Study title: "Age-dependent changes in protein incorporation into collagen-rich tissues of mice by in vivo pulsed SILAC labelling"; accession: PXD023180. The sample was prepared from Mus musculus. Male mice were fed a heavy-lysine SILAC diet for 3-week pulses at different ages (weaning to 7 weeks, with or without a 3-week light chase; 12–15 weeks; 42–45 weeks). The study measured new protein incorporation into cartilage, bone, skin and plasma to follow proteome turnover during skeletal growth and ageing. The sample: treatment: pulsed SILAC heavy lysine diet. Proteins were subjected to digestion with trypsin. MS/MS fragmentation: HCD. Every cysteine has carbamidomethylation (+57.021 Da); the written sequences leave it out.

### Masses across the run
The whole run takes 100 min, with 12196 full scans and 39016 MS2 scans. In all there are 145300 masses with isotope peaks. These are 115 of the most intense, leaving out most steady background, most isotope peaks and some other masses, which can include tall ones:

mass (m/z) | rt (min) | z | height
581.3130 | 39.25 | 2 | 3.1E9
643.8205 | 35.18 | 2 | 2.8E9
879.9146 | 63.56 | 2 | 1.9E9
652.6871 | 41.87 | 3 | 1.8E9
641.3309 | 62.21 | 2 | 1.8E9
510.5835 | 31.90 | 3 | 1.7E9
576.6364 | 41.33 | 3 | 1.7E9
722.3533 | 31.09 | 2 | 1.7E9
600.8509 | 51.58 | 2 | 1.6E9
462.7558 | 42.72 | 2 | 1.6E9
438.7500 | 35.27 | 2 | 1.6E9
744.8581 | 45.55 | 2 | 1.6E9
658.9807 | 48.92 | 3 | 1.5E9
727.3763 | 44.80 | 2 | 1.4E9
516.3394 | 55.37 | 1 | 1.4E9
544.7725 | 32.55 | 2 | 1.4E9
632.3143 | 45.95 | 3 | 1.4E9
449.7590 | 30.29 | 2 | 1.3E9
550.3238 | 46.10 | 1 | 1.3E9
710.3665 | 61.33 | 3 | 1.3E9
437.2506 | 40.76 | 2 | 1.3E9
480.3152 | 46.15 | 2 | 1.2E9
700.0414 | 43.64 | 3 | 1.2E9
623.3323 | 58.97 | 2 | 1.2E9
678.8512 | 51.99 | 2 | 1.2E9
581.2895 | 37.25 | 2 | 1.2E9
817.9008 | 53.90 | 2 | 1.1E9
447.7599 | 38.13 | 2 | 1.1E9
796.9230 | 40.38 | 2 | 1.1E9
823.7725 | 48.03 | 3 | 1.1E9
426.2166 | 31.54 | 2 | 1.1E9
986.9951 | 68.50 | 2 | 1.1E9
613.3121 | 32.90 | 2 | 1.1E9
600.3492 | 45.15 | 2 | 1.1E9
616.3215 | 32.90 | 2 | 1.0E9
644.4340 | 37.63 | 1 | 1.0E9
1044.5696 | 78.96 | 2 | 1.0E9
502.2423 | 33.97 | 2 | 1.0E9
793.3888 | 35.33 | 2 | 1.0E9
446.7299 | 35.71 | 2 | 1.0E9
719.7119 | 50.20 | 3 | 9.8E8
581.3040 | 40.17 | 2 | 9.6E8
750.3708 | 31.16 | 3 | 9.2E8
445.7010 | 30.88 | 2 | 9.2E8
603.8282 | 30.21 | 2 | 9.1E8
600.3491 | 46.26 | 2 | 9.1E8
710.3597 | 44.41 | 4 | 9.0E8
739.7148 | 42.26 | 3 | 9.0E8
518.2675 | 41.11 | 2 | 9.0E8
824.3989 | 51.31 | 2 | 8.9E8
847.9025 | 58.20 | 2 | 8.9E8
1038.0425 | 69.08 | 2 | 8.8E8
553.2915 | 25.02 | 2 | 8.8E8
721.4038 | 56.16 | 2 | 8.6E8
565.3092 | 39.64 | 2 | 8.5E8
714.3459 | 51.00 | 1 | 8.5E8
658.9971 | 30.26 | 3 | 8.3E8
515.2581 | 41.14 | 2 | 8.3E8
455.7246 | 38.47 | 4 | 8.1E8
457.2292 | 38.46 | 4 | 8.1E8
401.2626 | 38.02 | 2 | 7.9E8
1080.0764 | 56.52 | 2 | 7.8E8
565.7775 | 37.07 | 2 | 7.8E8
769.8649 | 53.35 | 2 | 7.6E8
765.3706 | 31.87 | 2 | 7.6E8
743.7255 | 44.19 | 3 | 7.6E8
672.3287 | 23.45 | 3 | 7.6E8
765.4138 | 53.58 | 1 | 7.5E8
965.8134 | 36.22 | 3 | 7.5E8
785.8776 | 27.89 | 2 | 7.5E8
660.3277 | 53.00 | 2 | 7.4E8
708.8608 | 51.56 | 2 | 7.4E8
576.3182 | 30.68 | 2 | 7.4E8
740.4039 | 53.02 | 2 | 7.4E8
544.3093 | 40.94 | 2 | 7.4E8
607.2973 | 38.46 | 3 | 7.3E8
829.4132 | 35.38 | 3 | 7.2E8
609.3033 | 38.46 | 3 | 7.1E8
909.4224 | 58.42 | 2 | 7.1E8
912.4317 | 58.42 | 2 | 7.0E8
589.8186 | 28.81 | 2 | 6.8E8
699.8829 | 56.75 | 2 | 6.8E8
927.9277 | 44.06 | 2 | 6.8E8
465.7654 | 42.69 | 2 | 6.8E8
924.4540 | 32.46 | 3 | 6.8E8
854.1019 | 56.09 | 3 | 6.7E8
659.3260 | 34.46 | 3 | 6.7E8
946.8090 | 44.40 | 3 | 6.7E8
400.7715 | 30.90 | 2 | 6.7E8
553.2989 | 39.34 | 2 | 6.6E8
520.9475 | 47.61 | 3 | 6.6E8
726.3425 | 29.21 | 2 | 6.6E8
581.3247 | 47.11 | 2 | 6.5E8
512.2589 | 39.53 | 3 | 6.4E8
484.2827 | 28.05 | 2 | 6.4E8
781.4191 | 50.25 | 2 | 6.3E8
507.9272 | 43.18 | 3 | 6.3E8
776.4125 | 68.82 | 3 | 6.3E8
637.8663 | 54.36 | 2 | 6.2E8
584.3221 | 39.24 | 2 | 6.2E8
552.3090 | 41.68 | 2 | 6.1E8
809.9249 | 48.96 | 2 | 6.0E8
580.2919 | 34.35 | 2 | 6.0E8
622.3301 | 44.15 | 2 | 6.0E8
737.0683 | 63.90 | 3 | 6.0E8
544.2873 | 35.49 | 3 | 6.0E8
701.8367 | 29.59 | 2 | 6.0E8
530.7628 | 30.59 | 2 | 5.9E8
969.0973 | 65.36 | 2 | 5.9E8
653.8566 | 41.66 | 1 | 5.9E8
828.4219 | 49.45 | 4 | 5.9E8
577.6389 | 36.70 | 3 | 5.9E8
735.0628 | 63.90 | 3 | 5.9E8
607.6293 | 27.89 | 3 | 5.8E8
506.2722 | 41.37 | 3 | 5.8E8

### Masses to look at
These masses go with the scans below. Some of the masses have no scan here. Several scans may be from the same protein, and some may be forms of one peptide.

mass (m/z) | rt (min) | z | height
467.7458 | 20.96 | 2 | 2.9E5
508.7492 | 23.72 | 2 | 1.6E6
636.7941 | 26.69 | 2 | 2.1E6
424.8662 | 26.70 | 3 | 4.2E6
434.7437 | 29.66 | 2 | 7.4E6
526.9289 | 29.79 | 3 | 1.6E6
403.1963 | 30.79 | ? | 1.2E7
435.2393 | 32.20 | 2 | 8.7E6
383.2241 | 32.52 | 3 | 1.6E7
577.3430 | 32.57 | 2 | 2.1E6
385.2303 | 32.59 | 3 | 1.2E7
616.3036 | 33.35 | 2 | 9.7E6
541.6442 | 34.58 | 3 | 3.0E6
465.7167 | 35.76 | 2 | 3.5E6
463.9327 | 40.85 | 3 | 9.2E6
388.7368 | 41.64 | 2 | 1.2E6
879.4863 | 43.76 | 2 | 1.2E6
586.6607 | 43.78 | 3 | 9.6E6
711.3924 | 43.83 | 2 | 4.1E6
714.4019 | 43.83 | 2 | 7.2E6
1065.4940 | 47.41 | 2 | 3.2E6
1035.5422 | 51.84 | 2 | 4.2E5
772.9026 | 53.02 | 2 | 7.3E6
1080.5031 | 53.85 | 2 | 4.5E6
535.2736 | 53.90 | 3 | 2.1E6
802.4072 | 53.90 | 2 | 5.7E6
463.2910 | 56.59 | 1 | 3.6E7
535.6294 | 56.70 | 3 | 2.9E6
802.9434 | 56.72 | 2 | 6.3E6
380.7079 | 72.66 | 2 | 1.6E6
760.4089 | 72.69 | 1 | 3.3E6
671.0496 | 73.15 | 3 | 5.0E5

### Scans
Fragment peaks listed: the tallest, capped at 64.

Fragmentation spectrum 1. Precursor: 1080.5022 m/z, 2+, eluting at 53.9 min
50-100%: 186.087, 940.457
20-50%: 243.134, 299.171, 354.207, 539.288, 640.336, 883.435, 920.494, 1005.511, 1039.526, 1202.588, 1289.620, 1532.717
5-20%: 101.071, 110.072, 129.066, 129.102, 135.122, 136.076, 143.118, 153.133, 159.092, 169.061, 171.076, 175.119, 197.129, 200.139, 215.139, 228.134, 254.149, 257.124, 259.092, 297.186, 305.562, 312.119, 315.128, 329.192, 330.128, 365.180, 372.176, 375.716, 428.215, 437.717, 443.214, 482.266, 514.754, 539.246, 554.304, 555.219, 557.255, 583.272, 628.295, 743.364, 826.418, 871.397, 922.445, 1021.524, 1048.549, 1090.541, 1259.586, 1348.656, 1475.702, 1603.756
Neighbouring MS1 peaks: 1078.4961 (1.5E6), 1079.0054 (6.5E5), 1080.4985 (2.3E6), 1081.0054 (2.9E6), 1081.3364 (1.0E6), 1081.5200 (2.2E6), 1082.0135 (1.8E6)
Peak labels:
101.071: immonium Q
129.066: int(AG)
135.122: y1-H2O
136.076: immonium Y
153.133: y1
159.092: immonium W
169.061: b2-NH3
186.087: b2
215.139: int(IE-CO)
243.134: int(IE)
259.092: int(EE)
297.186: y3
299.171: b3
312.119: int(EEA-H2O)
330.128: int(EEA)
354.207: y4
372.176: int(IEE)
428.215: b4
443.214: int(IEEA)
482.266: y5
539.246: b5-H2O
539.288: y6
557.255: b5
628.295: b6
640.336: y7
826.418: y8
871.397: b8
883.435: y9
922.445: y10-H2O
940.457: y10
1021.524: y11-H2O
1039.526: y11
1202.588: y12
1289.620: y13
1475.702: y14
1532.717: y15
1603.756: y16
Top hit: GQIEEAGWSYVGGWTGQGGSK(+6) (0.90)

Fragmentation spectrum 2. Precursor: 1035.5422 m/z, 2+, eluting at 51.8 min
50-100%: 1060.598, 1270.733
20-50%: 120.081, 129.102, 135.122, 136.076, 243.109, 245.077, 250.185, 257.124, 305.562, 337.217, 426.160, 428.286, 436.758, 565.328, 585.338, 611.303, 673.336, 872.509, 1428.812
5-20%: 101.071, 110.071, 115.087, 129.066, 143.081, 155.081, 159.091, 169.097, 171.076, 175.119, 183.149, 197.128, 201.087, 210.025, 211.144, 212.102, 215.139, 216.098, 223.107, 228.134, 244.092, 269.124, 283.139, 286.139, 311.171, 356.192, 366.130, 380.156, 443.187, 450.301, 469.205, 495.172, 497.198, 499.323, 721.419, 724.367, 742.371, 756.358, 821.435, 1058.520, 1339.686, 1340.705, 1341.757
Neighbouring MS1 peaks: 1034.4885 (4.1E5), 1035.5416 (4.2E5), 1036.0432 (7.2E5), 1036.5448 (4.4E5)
Peak labels:
101.071: immonium Q
115.087: a2
135.122: y1-H2O
143.081: b2
243.109: int(NGA)
250.185: y2
257.124: int(GAQ)
286.139: int(EGV)
337.217: y3
426.160: b5-NH3
443.187: b5
450.301: y4
497.198: b6-NH3
565.328: y5
611.303: int(PLEGVD)
721.419: y7
1060.598: y10
1270.733: y12
1428.812: y14
Top hit: AAENGAQSAPLPLEGVDISPK(+6) (0.99)

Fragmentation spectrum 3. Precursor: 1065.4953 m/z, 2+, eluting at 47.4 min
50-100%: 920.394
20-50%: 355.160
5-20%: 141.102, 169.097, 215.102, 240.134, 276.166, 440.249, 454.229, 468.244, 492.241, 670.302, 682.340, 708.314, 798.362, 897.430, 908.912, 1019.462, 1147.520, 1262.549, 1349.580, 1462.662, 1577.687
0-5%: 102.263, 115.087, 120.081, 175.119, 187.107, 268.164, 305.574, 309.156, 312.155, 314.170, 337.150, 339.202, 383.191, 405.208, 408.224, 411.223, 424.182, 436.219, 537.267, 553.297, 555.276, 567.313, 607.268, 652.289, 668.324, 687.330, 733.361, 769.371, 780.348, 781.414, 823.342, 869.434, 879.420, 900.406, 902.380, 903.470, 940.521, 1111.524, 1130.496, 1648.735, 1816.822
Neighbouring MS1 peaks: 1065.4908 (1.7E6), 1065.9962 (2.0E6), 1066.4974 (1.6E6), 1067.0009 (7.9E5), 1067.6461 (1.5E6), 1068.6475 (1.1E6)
Peak labels:
141.102: int(PA-CO)
169.097: int(PA)
175.119: y1
187.107: a2
215.102: b2
240.134: int(PAA)
268.164: int(VPA)
276.166: y2
312.155: int(DVP)
314.170: b3
339.202: int(VPAA)
355.160: int(PAAD)
383.191: int(DVPA)
405.208: y3
411.223: b4
468.244: int(PAADL)
492.241: y4
553.297: b6
555.276: int(PAADLS)
607.268: y5
668.324: b7
708.314: y6
780.348: y14-H2O 2+
781.414: b8
823.342: y7
900.406: y17-NH3 2+
902.380: y8-H2O
908.912: y17 2+
920.394: y8
1019.462: y9
1111.524: b11
1130.496: y10-NH3
1147.520: y10
1262.549: y11
1349.580: y12
1462.662: y13
1577.687: y14
1648.735: y15
1816.822: y17
Top hit: VDVPAADLSDQVPDTDSETR (0.99)

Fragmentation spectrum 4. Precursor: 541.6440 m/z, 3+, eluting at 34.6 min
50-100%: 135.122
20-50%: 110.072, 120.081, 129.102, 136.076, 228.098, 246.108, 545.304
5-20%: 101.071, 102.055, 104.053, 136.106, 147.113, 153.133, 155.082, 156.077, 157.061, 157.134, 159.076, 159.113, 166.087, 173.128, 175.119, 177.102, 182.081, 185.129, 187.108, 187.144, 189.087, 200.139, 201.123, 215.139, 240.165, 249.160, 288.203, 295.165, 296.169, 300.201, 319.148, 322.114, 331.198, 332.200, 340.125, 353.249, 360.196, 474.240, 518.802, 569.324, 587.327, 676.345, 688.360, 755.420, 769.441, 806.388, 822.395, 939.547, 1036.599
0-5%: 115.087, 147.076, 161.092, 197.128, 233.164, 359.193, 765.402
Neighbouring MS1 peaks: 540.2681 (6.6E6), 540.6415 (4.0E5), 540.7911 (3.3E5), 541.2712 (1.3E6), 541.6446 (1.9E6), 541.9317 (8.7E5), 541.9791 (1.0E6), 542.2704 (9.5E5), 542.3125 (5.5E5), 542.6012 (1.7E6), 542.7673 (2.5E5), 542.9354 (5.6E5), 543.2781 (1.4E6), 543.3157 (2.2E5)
Peak labels: nothing assigned
Top hit: unassigned

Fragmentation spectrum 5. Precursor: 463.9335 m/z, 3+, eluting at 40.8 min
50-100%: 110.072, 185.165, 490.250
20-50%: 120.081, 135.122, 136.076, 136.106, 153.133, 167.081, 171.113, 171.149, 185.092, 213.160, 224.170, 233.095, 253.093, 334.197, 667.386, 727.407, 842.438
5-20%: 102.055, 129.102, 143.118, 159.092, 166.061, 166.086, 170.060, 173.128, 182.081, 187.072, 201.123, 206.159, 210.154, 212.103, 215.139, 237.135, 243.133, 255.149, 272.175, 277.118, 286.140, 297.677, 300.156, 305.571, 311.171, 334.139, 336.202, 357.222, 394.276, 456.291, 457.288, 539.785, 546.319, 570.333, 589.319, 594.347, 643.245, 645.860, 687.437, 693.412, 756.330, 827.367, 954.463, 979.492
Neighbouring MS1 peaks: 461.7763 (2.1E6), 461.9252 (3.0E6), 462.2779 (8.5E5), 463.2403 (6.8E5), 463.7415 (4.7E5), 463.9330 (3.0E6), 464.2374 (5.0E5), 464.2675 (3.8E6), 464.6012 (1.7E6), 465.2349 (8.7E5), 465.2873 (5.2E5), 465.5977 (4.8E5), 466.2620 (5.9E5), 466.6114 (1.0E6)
Peak labels:
102.055: immonium E
110.072: immonium H
120.081: immonium F
135.122: y1-H2O
136.106: y1-NH3
143.118: int(GL-CO)
153.133: y1
171.113: int(GL)
185.165: a2
187.072: int(EG)
206.159: y2-H2O
213.160: b2
224.170: y2
237.135: int(VH)
253.093: int(HD)
277.118: int(FE)
300.156: int(EGL)
334.139: int(GFE)
336.202: int(VVH)
394.276: y4
490.250: y9 2+
539.785: y10 2+
589.319: y11 2+
645.860: y12 2+
727.407: y7
842.438: y8
979.492: y9
Top hit: VLVVHDGFEGLAK(+6) (0.99)

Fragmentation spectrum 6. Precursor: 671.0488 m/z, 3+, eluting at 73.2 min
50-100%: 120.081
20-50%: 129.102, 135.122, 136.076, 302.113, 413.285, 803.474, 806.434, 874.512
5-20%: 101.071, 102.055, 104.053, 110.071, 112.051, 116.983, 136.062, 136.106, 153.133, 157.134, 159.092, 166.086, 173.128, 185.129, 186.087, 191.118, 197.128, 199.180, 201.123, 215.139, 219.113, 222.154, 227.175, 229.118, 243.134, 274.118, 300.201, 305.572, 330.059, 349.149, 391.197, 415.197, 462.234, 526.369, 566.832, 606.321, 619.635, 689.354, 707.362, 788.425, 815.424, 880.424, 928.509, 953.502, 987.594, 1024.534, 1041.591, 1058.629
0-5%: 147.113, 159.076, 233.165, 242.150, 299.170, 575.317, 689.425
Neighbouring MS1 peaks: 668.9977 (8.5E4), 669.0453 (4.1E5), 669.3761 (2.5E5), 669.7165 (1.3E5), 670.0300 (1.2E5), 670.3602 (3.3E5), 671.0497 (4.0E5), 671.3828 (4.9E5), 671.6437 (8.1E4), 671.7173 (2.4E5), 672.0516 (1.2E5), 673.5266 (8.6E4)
Peak labels:
101.071: immonium Q
120.081: immonium F
135.122: y1-H2O
136.076: immonium Y
136.106: y1-NH3
153.133: y1
157.134: int(AL-CO)
173.128: int(TV-CO)
185.129: int(AL)
186.087: int(AN)
191.118: int(FA-CO)
199.180: int(IL-CO)
201.123: int(TV)
219.113: int(FA)
227.175: int(IL)
229.118: int(LD)
299.170: int(LAN)
300.201: y2
349.149: int(ANY)
391.197: int(NYI)
413.285: y3
462.234: int(LANY)
526.369: y4
606.321: b5
689.354: b6-H2O
689.425: y5
707.362: b6
788.425: b7-H2O
803.474: y6
806.434: b7
874.512: y7
953.502: b8
987.594: y8
1024.534: b9
1058.629: y9
Top hit: K(+6)LDQDTVFALANYILFK(+6) (0.99)

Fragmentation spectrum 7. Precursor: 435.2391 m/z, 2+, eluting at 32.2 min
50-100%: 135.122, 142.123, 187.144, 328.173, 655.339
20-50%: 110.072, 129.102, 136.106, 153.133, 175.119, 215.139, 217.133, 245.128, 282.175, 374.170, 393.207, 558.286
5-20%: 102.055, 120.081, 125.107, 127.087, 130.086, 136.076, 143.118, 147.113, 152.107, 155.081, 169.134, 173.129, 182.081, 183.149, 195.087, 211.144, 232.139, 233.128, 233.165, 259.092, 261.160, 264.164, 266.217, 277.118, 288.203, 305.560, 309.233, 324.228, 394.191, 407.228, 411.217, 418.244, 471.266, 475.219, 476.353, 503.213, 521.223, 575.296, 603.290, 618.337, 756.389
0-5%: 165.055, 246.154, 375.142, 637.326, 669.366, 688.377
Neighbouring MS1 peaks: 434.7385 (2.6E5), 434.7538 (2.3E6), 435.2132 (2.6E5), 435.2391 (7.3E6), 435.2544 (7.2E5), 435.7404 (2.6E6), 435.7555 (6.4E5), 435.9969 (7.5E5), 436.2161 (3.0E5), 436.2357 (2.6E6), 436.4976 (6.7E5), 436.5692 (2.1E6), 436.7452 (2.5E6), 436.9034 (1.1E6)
Peak labels:
102.055: immonium E
120.081: immonium F
135.122: y1-H2O
136.106: y1-NH3
153.133: y1
187.144: a2
215.139: b2
217.133: int(PF-CO)
245.128: int(PF)
259.092: int(EE)
264.164: y2-H2O
277.118: int(FE)
282.175: y2
328.173: y5 2+
374.170: int(PFE)
393.207: y3-H2O
394.191: y3-NH3
411.217: y3
475.219: int(TPFE)
503.213: int(PFEE)
558.286: y4
637.326: y5-H2O
655.339: y5
756.389: y6
Top hit: ITPFEEK(+6) (0.99)

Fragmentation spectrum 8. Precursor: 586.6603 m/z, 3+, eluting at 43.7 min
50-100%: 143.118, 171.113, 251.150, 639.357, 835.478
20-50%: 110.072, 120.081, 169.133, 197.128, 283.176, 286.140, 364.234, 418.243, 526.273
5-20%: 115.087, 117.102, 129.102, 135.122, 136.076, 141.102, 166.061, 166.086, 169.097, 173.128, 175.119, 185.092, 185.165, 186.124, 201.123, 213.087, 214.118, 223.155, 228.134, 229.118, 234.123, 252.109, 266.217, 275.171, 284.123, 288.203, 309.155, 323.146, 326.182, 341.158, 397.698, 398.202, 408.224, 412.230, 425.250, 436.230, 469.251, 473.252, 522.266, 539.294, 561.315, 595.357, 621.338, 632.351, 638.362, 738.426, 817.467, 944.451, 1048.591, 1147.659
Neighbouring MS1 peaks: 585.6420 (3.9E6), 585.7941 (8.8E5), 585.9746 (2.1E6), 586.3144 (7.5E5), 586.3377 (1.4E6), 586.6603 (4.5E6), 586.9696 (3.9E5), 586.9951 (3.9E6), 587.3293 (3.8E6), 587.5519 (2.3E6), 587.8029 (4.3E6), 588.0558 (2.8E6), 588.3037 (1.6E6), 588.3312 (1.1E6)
Peak labels:
110.072: immonium H
129.102: y1-H2O
141.102: int(PA-CO)
143.118: a2
169.097: int(PA)
169.133: int(VP-CO)
171.113: b2
185.092: int(DP-CO)
186.124: y2-H2O
197.128: int(VP)
201.123: int(LD-CO)
213.087: int(DP)
214.118: int(VN)
228.134: int(IGG)
229.118: int(LD)
252.109: int(GGH)
275.171: y3
284.123: int(DPA)
286.140: b3
323.146: int(GGHA)
326.182: int(PAR(cit))
412.230: y4
418.243: y9 2+
425.250: int(PAR(cit)V)
469.251: y5
526.273: y6
539.294: int(PAR(cit)VN)
561.315: int(PVIGGH)
638.362: int(PAR(cit)VNV)
639.357: y7
738.426: y8
835.478: y9
1048.591: y11
1147.659: y12
Top hit: GLDPAR(cit)VNVPVIGGHAGK (0.90)

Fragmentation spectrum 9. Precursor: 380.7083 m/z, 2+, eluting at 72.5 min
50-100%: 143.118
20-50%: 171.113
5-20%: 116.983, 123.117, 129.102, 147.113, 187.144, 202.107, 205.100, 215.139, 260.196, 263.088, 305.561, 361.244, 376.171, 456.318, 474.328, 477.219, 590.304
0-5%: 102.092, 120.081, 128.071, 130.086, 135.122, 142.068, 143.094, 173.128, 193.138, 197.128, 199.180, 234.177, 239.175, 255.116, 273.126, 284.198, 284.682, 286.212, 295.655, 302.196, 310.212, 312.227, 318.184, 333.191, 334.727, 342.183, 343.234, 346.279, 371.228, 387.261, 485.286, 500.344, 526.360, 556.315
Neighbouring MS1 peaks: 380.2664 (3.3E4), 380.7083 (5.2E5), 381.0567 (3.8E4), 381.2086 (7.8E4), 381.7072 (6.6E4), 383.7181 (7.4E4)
Peak labels:
143.118: a2
171.113: b2
187.144: int(LT-CO)
197.128: int(LT-H2O)
215.139: int(LT)
263.088: y2
284.198: b3
376.171: y3
477.219: y4
590.304: y5
Top hit: AVLTIDE (0.85)

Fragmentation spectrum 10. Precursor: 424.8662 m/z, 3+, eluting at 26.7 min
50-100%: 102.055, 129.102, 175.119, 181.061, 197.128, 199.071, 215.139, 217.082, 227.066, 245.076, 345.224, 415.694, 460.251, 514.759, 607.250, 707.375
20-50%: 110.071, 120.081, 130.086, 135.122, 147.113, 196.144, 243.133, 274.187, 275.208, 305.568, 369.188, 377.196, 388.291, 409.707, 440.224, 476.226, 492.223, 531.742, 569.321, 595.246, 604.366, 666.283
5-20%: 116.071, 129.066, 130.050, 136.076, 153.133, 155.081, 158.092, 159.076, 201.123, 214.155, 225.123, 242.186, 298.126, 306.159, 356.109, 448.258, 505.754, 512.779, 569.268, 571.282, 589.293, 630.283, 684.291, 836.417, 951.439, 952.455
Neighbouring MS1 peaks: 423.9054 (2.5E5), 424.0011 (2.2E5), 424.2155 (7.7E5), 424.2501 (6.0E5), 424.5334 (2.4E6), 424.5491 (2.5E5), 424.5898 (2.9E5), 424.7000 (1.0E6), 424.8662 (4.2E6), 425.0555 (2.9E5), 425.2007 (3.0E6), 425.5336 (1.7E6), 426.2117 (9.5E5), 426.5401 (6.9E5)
Peak labels:
102.055: a1
158.092: y1-NH3
175.119: y1
217.082: a2
227.066: b2-H2O
245.076: b2
274.187: y2
298.126: b5-H2O 2+
345.224: y3
369.188: int(DPR)
440.224: int(PRDA)
460.251: y4
505.754: y9-H2O 2+
514.759: y9 2+
569.268: int(PRDAE)
571.282: y5-H2O
589.293: y5
595.246: b5-H2O
666.283: b6-H2O
684.291: b6
Top hit: EDPRDAEDAVR (0.99)

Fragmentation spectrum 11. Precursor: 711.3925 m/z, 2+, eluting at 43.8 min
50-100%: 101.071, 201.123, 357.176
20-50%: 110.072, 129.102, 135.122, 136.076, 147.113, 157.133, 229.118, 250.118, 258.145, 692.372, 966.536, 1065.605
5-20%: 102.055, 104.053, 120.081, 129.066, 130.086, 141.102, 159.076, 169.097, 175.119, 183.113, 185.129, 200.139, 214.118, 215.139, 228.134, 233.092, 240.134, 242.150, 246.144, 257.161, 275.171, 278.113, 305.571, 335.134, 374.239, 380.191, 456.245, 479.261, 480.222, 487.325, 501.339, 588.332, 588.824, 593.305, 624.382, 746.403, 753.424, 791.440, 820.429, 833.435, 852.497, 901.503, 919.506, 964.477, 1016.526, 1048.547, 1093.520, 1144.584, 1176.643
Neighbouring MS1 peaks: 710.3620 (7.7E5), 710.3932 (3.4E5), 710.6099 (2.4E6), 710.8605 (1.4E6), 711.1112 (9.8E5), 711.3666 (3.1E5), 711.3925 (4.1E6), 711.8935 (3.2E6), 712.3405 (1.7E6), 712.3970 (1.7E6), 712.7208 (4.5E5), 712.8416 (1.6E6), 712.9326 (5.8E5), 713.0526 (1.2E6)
Peak labels:
101.071: immonium Q
102.055: immonium E
110.072: immonium H
129.102: y1-H2O
130.086: y1-NH3
147.113: y1
200.139: int(QV-CO)
201.123: a2
214.118: int(VN)
228.134: int(QV)
229.118: b2
242.150: int(LQ)
257.161: y2-H2O
258.145: y2-NH3
275.171: y2
357.176: b3
374.239: y3
380.191: int(EHL)
456.245: b4
479.261: int(VEHL)
480.222: int(NVEH)
487.325: y4
588.332: y10-H2O 2+
588.824: y10-NH3 2+
624.382: y5
753.424: y6
852.497: y7
966.536: y8
1048.547: b9
1065.605: y9
1176.643: y10-NH3
Top hit: DLQVNVEHLVQK (0.99)
Apparently also in the isolation window: TGTAEMSSILEER [z=2] - b2 159.076, y1 175.119, y6 746.403, y7 833.435, y8 964.477, y9 1093.520

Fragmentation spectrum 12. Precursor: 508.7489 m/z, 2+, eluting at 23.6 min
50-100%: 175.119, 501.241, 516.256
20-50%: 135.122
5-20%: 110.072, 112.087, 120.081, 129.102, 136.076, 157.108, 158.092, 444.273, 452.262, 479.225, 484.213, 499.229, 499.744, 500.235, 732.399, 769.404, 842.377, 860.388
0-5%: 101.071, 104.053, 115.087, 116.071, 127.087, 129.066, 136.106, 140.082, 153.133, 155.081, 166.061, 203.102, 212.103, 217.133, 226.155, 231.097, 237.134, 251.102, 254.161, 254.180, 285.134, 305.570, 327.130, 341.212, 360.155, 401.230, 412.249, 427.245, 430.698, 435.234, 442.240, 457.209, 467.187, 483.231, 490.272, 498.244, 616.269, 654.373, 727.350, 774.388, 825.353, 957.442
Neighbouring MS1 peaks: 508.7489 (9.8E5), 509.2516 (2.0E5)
Peak labels:
112.087: immonium R-NH3
120.081: immonium F
157.108: y1-H2O
158.092: y1-NH3
175.119: y1
212.103: int(PN)
237.134: b2-NH3
254.161: b2
327.130: int(DPN)
360.155: int(PFD)
401.230: b3
430.698: y7 2+
457.209: int(PFDP)
483.231: y4-H2O
484.213: y4-NH3
498.244: b4-H2O
499.229: b4-NH3
499.744: prec-H2O 2+
500.235: prec-NH3 2+
501.241: y4
516.256: b4
616.269: y5
727.350: b6
825.353: b7-NH3
842.377: b7
860.388: y7
Top hit: RPFDPNDR (0.99)

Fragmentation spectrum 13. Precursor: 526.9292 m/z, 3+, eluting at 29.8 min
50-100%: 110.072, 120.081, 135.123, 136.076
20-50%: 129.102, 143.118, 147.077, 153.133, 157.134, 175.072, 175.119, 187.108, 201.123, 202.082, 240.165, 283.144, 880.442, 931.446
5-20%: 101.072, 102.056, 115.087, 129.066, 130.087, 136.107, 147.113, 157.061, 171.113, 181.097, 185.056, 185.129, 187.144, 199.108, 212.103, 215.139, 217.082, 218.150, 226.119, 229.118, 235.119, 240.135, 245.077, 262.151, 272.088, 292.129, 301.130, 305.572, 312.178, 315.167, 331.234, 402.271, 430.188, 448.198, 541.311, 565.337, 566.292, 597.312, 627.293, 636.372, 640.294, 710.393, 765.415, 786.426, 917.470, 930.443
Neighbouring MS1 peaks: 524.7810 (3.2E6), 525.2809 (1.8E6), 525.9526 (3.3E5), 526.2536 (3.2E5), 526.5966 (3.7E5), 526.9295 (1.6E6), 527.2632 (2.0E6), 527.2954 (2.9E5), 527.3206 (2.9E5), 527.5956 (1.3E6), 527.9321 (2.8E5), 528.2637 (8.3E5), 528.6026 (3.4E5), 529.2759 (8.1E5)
Peak labels:
102.056: immonium E
110.072: immonium H
120.081: immonium F
135.123: y1-H2O
136.076: immonium Y
136.107: y1-NH3
153.133: y1
240.165: y2
262.151: y5-H2O 2+
283.144: a2
430.188: b3-H2O
448.198: b3
541.311: y5
566.292: y10 2+
Top hit: FYHPEK(+6)DDGMLSK(+6) (0.40)

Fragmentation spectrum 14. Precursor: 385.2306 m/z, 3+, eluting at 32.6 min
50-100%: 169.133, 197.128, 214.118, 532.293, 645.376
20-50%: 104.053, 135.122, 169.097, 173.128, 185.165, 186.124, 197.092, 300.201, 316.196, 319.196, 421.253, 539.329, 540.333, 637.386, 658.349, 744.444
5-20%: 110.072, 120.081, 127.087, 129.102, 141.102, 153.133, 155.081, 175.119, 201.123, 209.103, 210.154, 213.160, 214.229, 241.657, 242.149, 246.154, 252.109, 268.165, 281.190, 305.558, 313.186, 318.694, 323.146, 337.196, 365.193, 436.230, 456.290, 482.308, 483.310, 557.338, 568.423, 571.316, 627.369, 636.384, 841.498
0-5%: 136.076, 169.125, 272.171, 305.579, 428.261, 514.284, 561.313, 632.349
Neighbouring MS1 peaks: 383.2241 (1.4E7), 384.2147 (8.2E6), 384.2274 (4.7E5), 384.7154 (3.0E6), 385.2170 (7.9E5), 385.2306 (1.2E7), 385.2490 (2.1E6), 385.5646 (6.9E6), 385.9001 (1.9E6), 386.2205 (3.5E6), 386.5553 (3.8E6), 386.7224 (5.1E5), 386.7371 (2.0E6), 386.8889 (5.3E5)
Peak labels:
110.072: immonium H
135.122: y1-H2O
153.133: y1
186.124: a2
197.092: b2-NH3
210.154: y2
214.118: b2
252.109: int(GGH)
281.190: y3
313.186: b3
323.146: int(GGHA)
365.193: int(IGGH)
421.253: y9 2+
532.293: y6
561.313: int(PVIGGH)
645.376: y7
744.444: y8
841.498: y9
Top hit: VNVPVIGGHAGK(+6) (0.99)

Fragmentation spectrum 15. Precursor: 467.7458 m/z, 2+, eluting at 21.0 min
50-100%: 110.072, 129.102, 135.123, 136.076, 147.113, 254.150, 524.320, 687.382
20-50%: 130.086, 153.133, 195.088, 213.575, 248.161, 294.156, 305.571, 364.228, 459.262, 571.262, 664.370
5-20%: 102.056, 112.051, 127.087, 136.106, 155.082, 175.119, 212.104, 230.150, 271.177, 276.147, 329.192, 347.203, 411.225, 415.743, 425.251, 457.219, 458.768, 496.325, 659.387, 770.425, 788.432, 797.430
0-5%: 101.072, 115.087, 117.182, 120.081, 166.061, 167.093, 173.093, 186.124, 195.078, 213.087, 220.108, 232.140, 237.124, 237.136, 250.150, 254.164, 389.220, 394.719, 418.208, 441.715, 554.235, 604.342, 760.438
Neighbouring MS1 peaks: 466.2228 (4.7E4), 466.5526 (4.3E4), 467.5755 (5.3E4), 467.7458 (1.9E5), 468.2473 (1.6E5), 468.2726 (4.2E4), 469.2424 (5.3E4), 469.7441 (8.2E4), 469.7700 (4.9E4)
Peak labels:
110.072: immonium H
135.123: y1-H2O
136.076: immonium Y
136.106: y1-NH3
153.133: y1
167.093: a2
195.088: b2
220.108: b4-H2O 2+
250.150: y2-NH3
276.147: b3-H2O
294.156: b3
347.203: y3-NH3
364.228: y3
457.219: b4
554.235: b5-NH3
571.262: b5
797.430: y7
Top hit: HGVYNPNK(+6) (0.99)

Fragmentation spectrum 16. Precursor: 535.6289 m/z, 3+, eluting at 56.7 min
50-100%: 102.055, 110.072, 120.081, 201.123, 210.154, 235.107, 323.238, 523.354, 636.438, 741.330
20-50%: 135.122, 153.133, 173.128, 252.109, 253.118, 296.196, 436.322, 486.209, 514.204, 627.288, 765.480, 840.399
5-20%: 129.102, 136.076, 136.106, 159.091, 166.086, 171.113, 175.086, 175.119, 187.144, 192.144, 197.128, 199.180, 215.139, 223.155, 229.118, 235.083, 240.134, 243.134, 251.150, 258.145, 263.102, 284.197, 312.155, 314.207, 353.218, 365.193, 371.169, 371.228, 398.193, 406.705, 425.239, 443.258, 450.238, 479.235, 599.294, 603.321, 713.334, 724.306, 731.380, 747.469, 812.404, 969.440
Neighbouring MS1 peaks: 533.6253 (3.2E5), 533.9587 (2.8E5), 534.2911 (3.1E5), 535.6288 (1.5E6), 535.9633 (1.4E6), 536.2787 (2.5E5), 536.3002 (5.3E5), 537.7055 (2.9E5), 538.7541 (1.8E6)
Peak labels:
102.055: immonium E
110.072: immonium H
120.081: immonium F
135.122: y1-H2O
136.106: y1-NH3
153.133: y1
171.113: int(LG)
173.128: int(LS-CO)
192.144: y2-H2O
201.123: int(LS)
210.154: y2
215.139: int(EL-CO)
223.155: int(HI-CO)
229.118: int(VE)
235.107: a2
243.134: int(EL)
251.150: int(HI)
252.109: int(NH)
263.102: b2
284.197: int(LLG)
296.196: int(LSL-H2O)
314.207: int(LSL)
323.238: y3
365.193: int(NHI)
371.169: b6 2+
371.228: int(SLLG)
436.322: y4
479.235: int(NHIN)
486.209: a4
514.204: b4
523.354: y5
599.294: a5
627.288: b5
636.438: y6
713.334: a6
724.306: b6-NH3
741.330: b6
747.469: y7-H2O
765.480: y7
812.404: a7
840.399: b7
969.440: b8
Top hit: DFNHINVELSLLGK(+6) (0.99)

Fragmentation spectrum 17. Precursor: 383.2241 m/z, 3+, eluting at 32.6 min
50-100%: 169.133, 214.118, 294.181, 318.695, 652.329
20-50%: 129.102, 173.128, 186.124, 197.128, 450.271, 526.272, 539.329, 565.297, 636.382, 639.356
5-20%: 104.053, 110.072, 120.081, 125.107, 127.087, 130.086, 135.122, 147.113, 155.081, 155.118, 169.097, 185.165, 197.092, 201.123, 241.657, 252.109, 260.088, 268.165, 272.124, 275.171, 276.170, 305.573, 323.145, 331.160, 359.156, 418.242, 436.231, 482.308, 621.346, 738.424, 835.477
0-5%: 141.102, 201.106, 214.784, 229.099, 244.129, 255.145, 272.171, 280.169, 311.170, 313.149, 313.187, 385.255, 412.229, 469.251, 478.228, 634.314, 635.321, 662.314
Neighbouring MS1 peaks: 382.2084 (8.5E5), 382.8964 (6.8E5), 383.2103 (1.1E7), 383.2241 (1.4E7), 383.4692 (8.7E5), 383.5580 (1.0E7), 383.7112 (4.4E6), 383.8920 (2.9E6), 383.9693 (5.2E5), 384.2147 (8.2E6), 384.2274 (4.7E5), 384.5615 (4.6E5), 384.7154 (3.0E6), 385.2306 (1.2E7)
Compared with scan 14, this peptide measures about 6.02 Da lighter. The peaks in common include scan 14's b2 and b3. Moved by the same mass: that scan's y1 to 147.113, y3 to 275.171, y6 to 526.272, y7 to 639.356, y8 to 738.424.
Peak labels:
110.072: immonium H
129.102: y1-H2O
130.086: y1-NH3
147.113: y1
186.124: a2
197.092: b2-NH3
214.118: b2
252.109: int(GGH)
275.171: y3
311.170: int(NVP)
313.187: b3
323.145: int(GGHA)
412.229: y4
418.242: y9 2+
469.251: y5
526.272: y6
639.356: y7
738.424: y8
835.477: y9
Top hit: VNVPVIGGHAGK (0.99)

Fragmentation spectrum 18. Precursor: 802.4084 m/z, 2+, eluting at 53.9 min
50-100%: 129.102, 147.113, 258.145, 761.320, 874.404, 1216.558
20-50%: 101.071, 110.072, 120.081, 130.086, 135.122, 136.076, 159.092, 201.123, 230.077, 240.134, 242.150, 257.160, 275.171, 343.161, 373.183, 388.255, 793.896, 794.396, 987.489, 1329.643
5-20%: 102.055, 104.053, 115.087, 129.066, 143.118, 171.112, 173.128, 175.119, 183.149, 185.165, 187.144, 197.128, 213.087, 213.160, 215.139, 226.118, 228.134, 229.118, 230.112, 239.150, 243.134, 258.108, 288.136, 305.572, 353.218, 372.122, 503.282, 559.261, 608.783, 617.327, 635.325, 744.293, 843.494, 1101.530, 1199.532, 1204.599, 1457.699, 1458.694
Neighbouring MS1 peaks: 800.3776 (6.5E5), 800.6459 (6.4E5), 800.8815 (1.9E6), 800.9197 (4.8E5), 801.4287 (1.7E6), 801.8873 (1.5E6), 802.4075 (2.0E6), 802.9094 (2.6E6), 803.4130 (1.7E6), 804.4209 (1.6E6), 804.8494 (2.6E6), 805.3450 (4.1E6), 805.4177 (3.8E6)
Peak labels:
101.071: immonium Q
102.055: immonium E
129.102: y1-H2O
130.086: y1-NH3
147.113: y1
159.092: immonium W
201.123: int(DL-CO)
228.134: int(LN)
229.118: int(DL)
230.077: int(ND)
242.150: int(LQ)
257.160: y2-H2O
258.145: y2-NH3
275.171: y2
343.161: int(LND)
373.183: b3
388.255: y3
503.282: y4
559.261: b4
608.783: b10 2+
617.327: y5
744.293: b6-NH3
761.320: b6
793.896: prec-NH3 2+
794.396: prec-NH3 2+ isotope
843.494: y7
874.404: b7
987.489: b8
1101.530: b9
1199.532: b10-NH3
1216.558: b10
1329.643: b11
1457.699: b12
1458.694: b12 isotope
Top hit: RSEWSDLLNDLQK (0.99)

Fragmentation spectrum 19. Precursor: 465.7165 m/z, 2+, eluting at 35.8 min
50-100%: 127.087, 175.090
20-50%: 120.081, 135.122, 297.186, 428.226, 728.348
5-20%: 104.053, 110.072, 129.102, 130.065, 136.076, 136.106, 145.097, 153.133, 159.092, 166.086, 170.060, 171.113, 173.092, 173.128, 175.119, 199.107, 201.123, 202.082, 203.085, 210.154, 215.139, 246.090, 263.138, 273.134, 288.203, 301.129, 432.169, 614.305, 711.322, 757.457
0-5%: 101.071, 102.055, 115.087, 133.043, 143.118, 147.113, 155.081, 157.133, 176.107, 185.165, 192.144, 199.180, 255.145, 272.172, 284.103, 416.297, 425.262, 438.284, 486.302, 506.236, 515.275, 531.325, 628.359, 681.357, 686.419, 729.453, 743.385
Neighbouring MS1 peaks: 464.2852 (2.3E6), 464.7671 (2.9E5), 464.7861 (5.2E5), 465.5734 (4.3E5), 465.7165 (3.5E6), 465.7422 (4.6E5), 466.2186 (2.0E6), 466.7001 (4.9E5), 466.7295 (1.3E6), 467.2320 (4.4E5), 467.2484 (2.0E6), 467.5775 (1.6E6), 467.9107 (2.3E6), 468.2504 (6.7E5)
Peak labels:
104.053: immonium M
135.122: y1-H2O
136.106: y1-NH3
153.133: y1
159.092: immonium W
175.090: a2
192.144: y2-H2O
203.085: b2
210.154: y2
297.186: y3
428.226: y4
432.169: int(MNW)
614.305: y5
711.322: y6-NH3
728.348: y6
Top hit: AMNWMSGK(+6) (0.99)

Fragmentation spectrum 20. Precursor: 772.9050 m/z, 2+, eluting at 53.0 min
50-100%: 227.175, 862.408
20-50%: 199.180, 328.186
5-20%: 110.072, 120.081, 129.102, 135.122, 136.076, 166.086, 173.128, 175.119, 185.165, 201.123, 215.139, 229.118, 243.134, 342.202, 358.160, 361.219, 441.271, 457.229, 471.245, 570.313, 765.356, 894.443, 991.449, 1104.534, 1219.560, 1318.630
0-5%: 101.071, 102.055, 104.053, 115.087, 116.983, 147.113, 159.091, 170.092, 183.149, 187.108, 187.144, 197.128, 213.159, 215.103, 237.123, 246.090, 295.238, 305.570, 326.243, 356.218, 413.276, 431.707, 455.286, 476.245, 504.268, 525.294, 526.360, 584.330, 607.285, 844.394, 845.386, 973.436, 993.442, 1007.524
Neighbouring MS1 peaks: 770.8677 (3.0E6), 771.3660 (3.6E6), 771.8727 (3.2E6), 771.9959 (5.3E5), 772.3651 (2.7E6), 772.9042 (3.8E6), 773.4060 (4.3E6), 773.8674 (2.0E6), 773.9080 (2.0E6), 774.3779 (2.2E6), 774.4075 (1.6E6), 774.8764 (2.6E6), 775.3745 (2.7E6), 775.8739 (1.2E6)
Peak labels:
102.055: immonium E
104.053: immonium M
175.119: y1
185.165: int(LV-CO)
187.108: int(SV)
199.180: a2
201.123: int(DL-CO)
213.159: int(LV)
215.103: int(VD)
215.139: int(LE-CO)
227.175: b2
229.118: int(DL)
243.134: int(LE)
326.243: b3
328.186: int(LVD)
358.160: int(DLE)
361.219: y3
413.276: a4
431.707: y8 2+
441.271: b4
457.229: int(VDLE)
476.245: y4
607.285: y5
765.356: y7
844.394: y8-H2O
845.386: y8-NH3
862.408: y8
973.436: y9-H2O
991.449: y9
1104.534: y10
1219.560: y11
1318.630: y12
Top hit: ILVDLEPGTMDSVR (0.99)

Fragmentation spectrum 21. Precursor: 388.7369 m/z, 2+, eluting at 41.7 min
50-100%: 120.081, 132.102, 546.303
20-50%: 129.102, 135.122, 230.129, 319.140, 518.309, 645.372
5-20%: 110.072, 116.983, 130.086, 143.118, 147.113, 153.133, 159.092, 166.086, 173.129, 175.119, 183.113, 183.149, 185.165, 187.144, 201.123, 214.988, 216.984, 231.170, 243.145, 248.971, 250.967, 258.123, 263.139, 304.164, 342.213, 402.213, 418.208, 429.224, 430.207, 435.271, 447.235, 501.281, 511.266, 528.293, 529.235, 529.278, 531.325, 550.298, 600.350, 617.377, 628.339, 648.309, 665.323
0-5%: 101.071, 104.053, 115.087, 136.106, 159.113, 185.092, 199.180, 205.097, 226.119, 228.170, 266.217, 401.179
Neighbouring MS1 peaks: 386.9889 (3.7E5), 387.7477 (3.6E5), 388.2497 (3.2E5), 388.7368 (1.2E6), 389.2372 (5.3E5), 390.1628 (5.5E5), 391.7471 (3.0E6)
Peak labels:
120.081: immonium F
132.102: y1
226.119: b2-NH3
231.170: y2
243.145: b2
304.164: int(GFV)
319.140: int(NGF)
418.208: int(NGFV)
429.224: b4-H2O
430.207: b4-NH3
447.235: b4
518.309: a5
528.293: b5-H2O
529.278: b5-NH3
546.303: b5
617.377: a6
645.372: b6
Top hit: KNGFVVL (0.90)

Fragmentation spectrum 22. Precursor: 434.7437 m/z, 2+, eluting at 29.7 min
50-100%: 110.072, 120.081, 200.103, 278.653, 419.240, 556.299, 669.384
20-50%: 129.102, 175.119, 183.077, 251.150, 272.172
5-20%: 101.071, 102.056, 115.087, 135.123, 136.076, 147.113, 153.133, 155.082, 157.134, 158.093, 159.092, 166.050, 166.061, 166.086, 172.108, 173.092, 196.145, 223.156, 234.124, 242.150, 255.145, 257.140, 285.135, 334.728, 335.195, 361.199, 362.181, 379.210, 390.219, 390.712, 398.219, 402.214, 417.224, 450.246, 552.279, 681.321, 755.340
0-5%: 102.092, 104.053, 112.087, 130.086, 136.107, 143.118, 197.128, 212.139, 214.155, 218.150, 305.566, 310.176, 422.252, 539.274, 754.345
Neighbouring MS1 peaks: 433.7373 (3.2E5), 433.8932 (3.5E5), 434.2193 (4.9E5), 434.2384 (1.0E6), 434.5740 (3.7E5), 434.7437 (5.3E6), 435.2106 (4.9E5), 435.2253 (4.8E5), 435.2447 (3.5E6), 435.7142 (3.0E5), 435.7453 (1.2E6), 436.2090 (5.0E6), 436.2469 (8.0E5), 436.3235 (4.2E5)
Peak labels:
101.071: immonium Q
110.072: immonium H
112.087: immonium R-NH3
120.081: immonium F
158.093: y1-NH3
172.108: a2
175.119: y1
183.077: b2-NH3
200.103: b2
214.155: int(QI-CO)
223.156: int(IH-CO)
242.150: int(QI)
251.150: int(IH)
255.145: y2-NH3
257.140: int(HF-CO)
272.172: y2
278.653: y4 2+
285.135: int(HF)
335.195: y5 2+
379.210: int(QIH)
390.712: y6-NH3 2+
398.219: int(IHF)
402.214: y3-NH3
419.240: y3
422.252: a4
450.246: b4
539.274: y4-NH3
556.299: y4
669.384: y5
Top hit: AQIHFPR (0.99)

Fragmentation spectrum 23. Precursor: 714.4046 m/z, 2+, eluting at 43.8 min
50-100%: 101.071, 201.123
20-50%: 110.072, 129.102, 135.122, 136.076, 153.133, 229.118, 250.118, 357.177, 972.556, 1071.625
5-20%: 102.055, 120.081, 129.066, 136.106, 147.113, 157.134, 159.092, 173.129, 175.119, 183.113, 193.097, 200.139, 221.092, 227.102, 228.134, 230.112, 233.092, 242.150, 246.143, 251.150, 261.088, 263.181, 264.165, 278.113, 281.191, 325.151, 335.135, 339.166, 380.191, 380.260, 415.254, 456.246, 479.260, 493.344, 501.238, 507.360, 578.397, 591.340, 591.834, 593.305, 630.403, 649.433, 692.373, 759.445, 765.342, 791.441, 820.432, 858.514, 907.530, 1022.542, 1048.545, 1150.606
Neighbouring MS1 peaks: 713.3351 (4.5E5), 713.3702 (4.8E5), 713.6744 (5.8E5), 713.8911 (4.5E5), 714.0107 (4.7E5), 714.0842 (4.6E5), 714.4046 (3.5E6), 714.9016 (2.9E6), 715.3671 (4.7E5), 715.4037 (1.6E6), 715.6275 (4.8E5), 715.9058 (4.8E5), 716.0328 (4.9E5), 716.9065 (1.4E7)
Relative to scan 11, this peptide measures about 6.02 Da heavier. The peaks in common include that scan's b2, b3, b4 and b9. Moved by the same mass: that scan's y1 to 153.133, y2 to 281.191, y3 to 380.260, y4 to 493.344, y5 to 630.403.
Peak labels:
101.071: immonium Q
102.055: immonium E
110.072: immonium H
135.122: y1-H2O
136.106: y1-NH3
153.133: y1
200.139: int(QV-CO)
201.123: a2
228.134: int(QV)
229.118: b2
242.150: int(LQ)
251.150: int(HL)
263.181: y2-H2O
264.165: y2-NH3
281.191: y2
339.166: b3-H2O
357.177: b3
380.191: int(EHL)
380.260: y3
456.246: b4
479.260: int(VEHL)
493.344: y4
591.340: y10-H2O 2+
591.834: y10-NH3 2+
630.403: y5
759.445: y6
858.514: y7
972.556: y8
1048.545: b9
1071.625: y9
Top hit: DLQVNVEHLVQK(+6) (0.99)

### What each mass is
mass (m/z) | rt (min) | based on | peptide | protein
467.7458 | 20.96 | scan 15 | HGVYNPNK(+6) | Mdh2
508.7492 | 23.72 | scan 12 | RPFDPNDR | Srsf7
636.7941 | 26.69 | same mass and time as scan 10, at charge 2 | EDPRDAEDAVR | Srsf7
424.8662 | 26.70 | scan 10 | EDPRDAEDAVR | Srsf7
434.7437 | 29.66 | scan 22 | AQIHFPR | Serpina1a (or a close relative)
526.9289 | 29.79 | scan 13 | FYHPEK(+6)DDGMLSK(+6) (only a guess) | C3, if the peptide is right
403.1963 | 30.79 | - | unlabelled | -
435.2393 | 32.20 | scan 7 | ITPFEEK(+6) | Mdh2
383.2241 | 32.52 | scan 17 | VNVPVIGGHAGK | Mdh2
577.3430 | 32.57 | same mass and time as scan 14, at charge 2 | VNVPVIGGHAGK(+6) | Mdh2
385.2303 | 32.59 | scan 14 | VNVPVIGGHAGK(+6) | Mdh2
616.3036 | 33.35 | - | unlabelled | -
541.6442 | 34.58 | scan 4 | unlabelled | -
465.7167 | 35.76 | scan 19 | AMNWMSGK(+6) | Pfkm
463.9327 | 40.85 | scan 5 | VLVVHDGFEGLAK(+6) | Pfkm
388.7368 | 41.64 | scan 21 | KNGFVVL | Eif5a (or a close relative)
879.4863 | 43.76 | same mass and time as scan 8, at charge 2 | GLDPAR(cit)VNVPVIGGHAGK | Mdh2
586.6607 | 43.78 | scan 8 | GLDPAR(cit)VNVPVIGGHAGK | Mdh2
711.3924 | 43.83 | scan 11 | DLQVNVEHLVQK | Pfkm
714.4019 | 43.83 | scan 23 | DLQVNVEHLVQK(+6) | Pfkm
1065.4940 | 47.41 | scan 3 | VDVPAADLSDQVPDTDSETR | C3
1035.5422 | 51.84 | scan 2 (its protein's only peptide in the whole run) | AAENGAQSAPLPLEGVDISPK(+6) | Fkbp4 (rests on one peptide)
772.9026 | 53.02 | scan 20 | ILVDLEPGTMDSVR | Tubb5 (or a close relative)
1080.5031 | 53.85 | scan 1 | GQIEEAGWSYVGGWTGQGGSK(+6) | Pfkm
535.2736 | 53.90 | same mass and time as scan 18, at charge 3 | RSEWSDLLNDLQK | Pfkm
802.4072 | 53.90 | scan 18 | RSEWSDLLNDLQK | Pfkm
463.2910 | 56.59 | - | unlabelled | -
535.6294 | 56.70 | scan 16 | DFNHINVELSLLGK(+6) | Rpl9
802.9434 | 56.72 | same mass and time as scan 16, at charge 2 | DFNHINVELSLLGK(+6) | Rpl9
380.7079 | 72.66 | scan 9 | AVLTIDE | Serpina1a (or a close relative)
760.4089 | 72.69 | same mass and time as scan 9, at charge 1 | AVLTIDE | Serpina1a (or a close relative)
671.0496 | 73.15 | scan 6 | K(+6)LDQDTVFALANYILFK(+6) | Serpina1a (or a close relative)

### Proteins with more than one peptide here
- Scans 1, 5, 11, 18, 19 and 23: 5 peptides of ATP-dependent 6-phosphofructokinase, muscle type (Pfkm, P47857). These scans cover residues 129-141, 433-466, 604-615 and 683-690 of its 780 residues.
- Scans 6, 9 and 22: 3 peptides of Alpha-1-antitrypsin 1-1 (Serpina1a, P07758). These scans cover residues 193-209, 302-308 and 355-361 of its 413 residues. Each could also come from a close relative.
- Scans 7, 8, 14, 15 and 17: 4 peptides of Malate dehydrogenase, mitochondrial (Mdh2, P08249). These scans cover residues 158-165, 186-203 and 308-314 of its 338 residues.
- Scans 10 and 12: 2 peptides of Serine/arginine-rich splicing factor 7 (Srsf7, Q8BL97). These scans cover residues 84-94 and 127-134 of its 267 residues.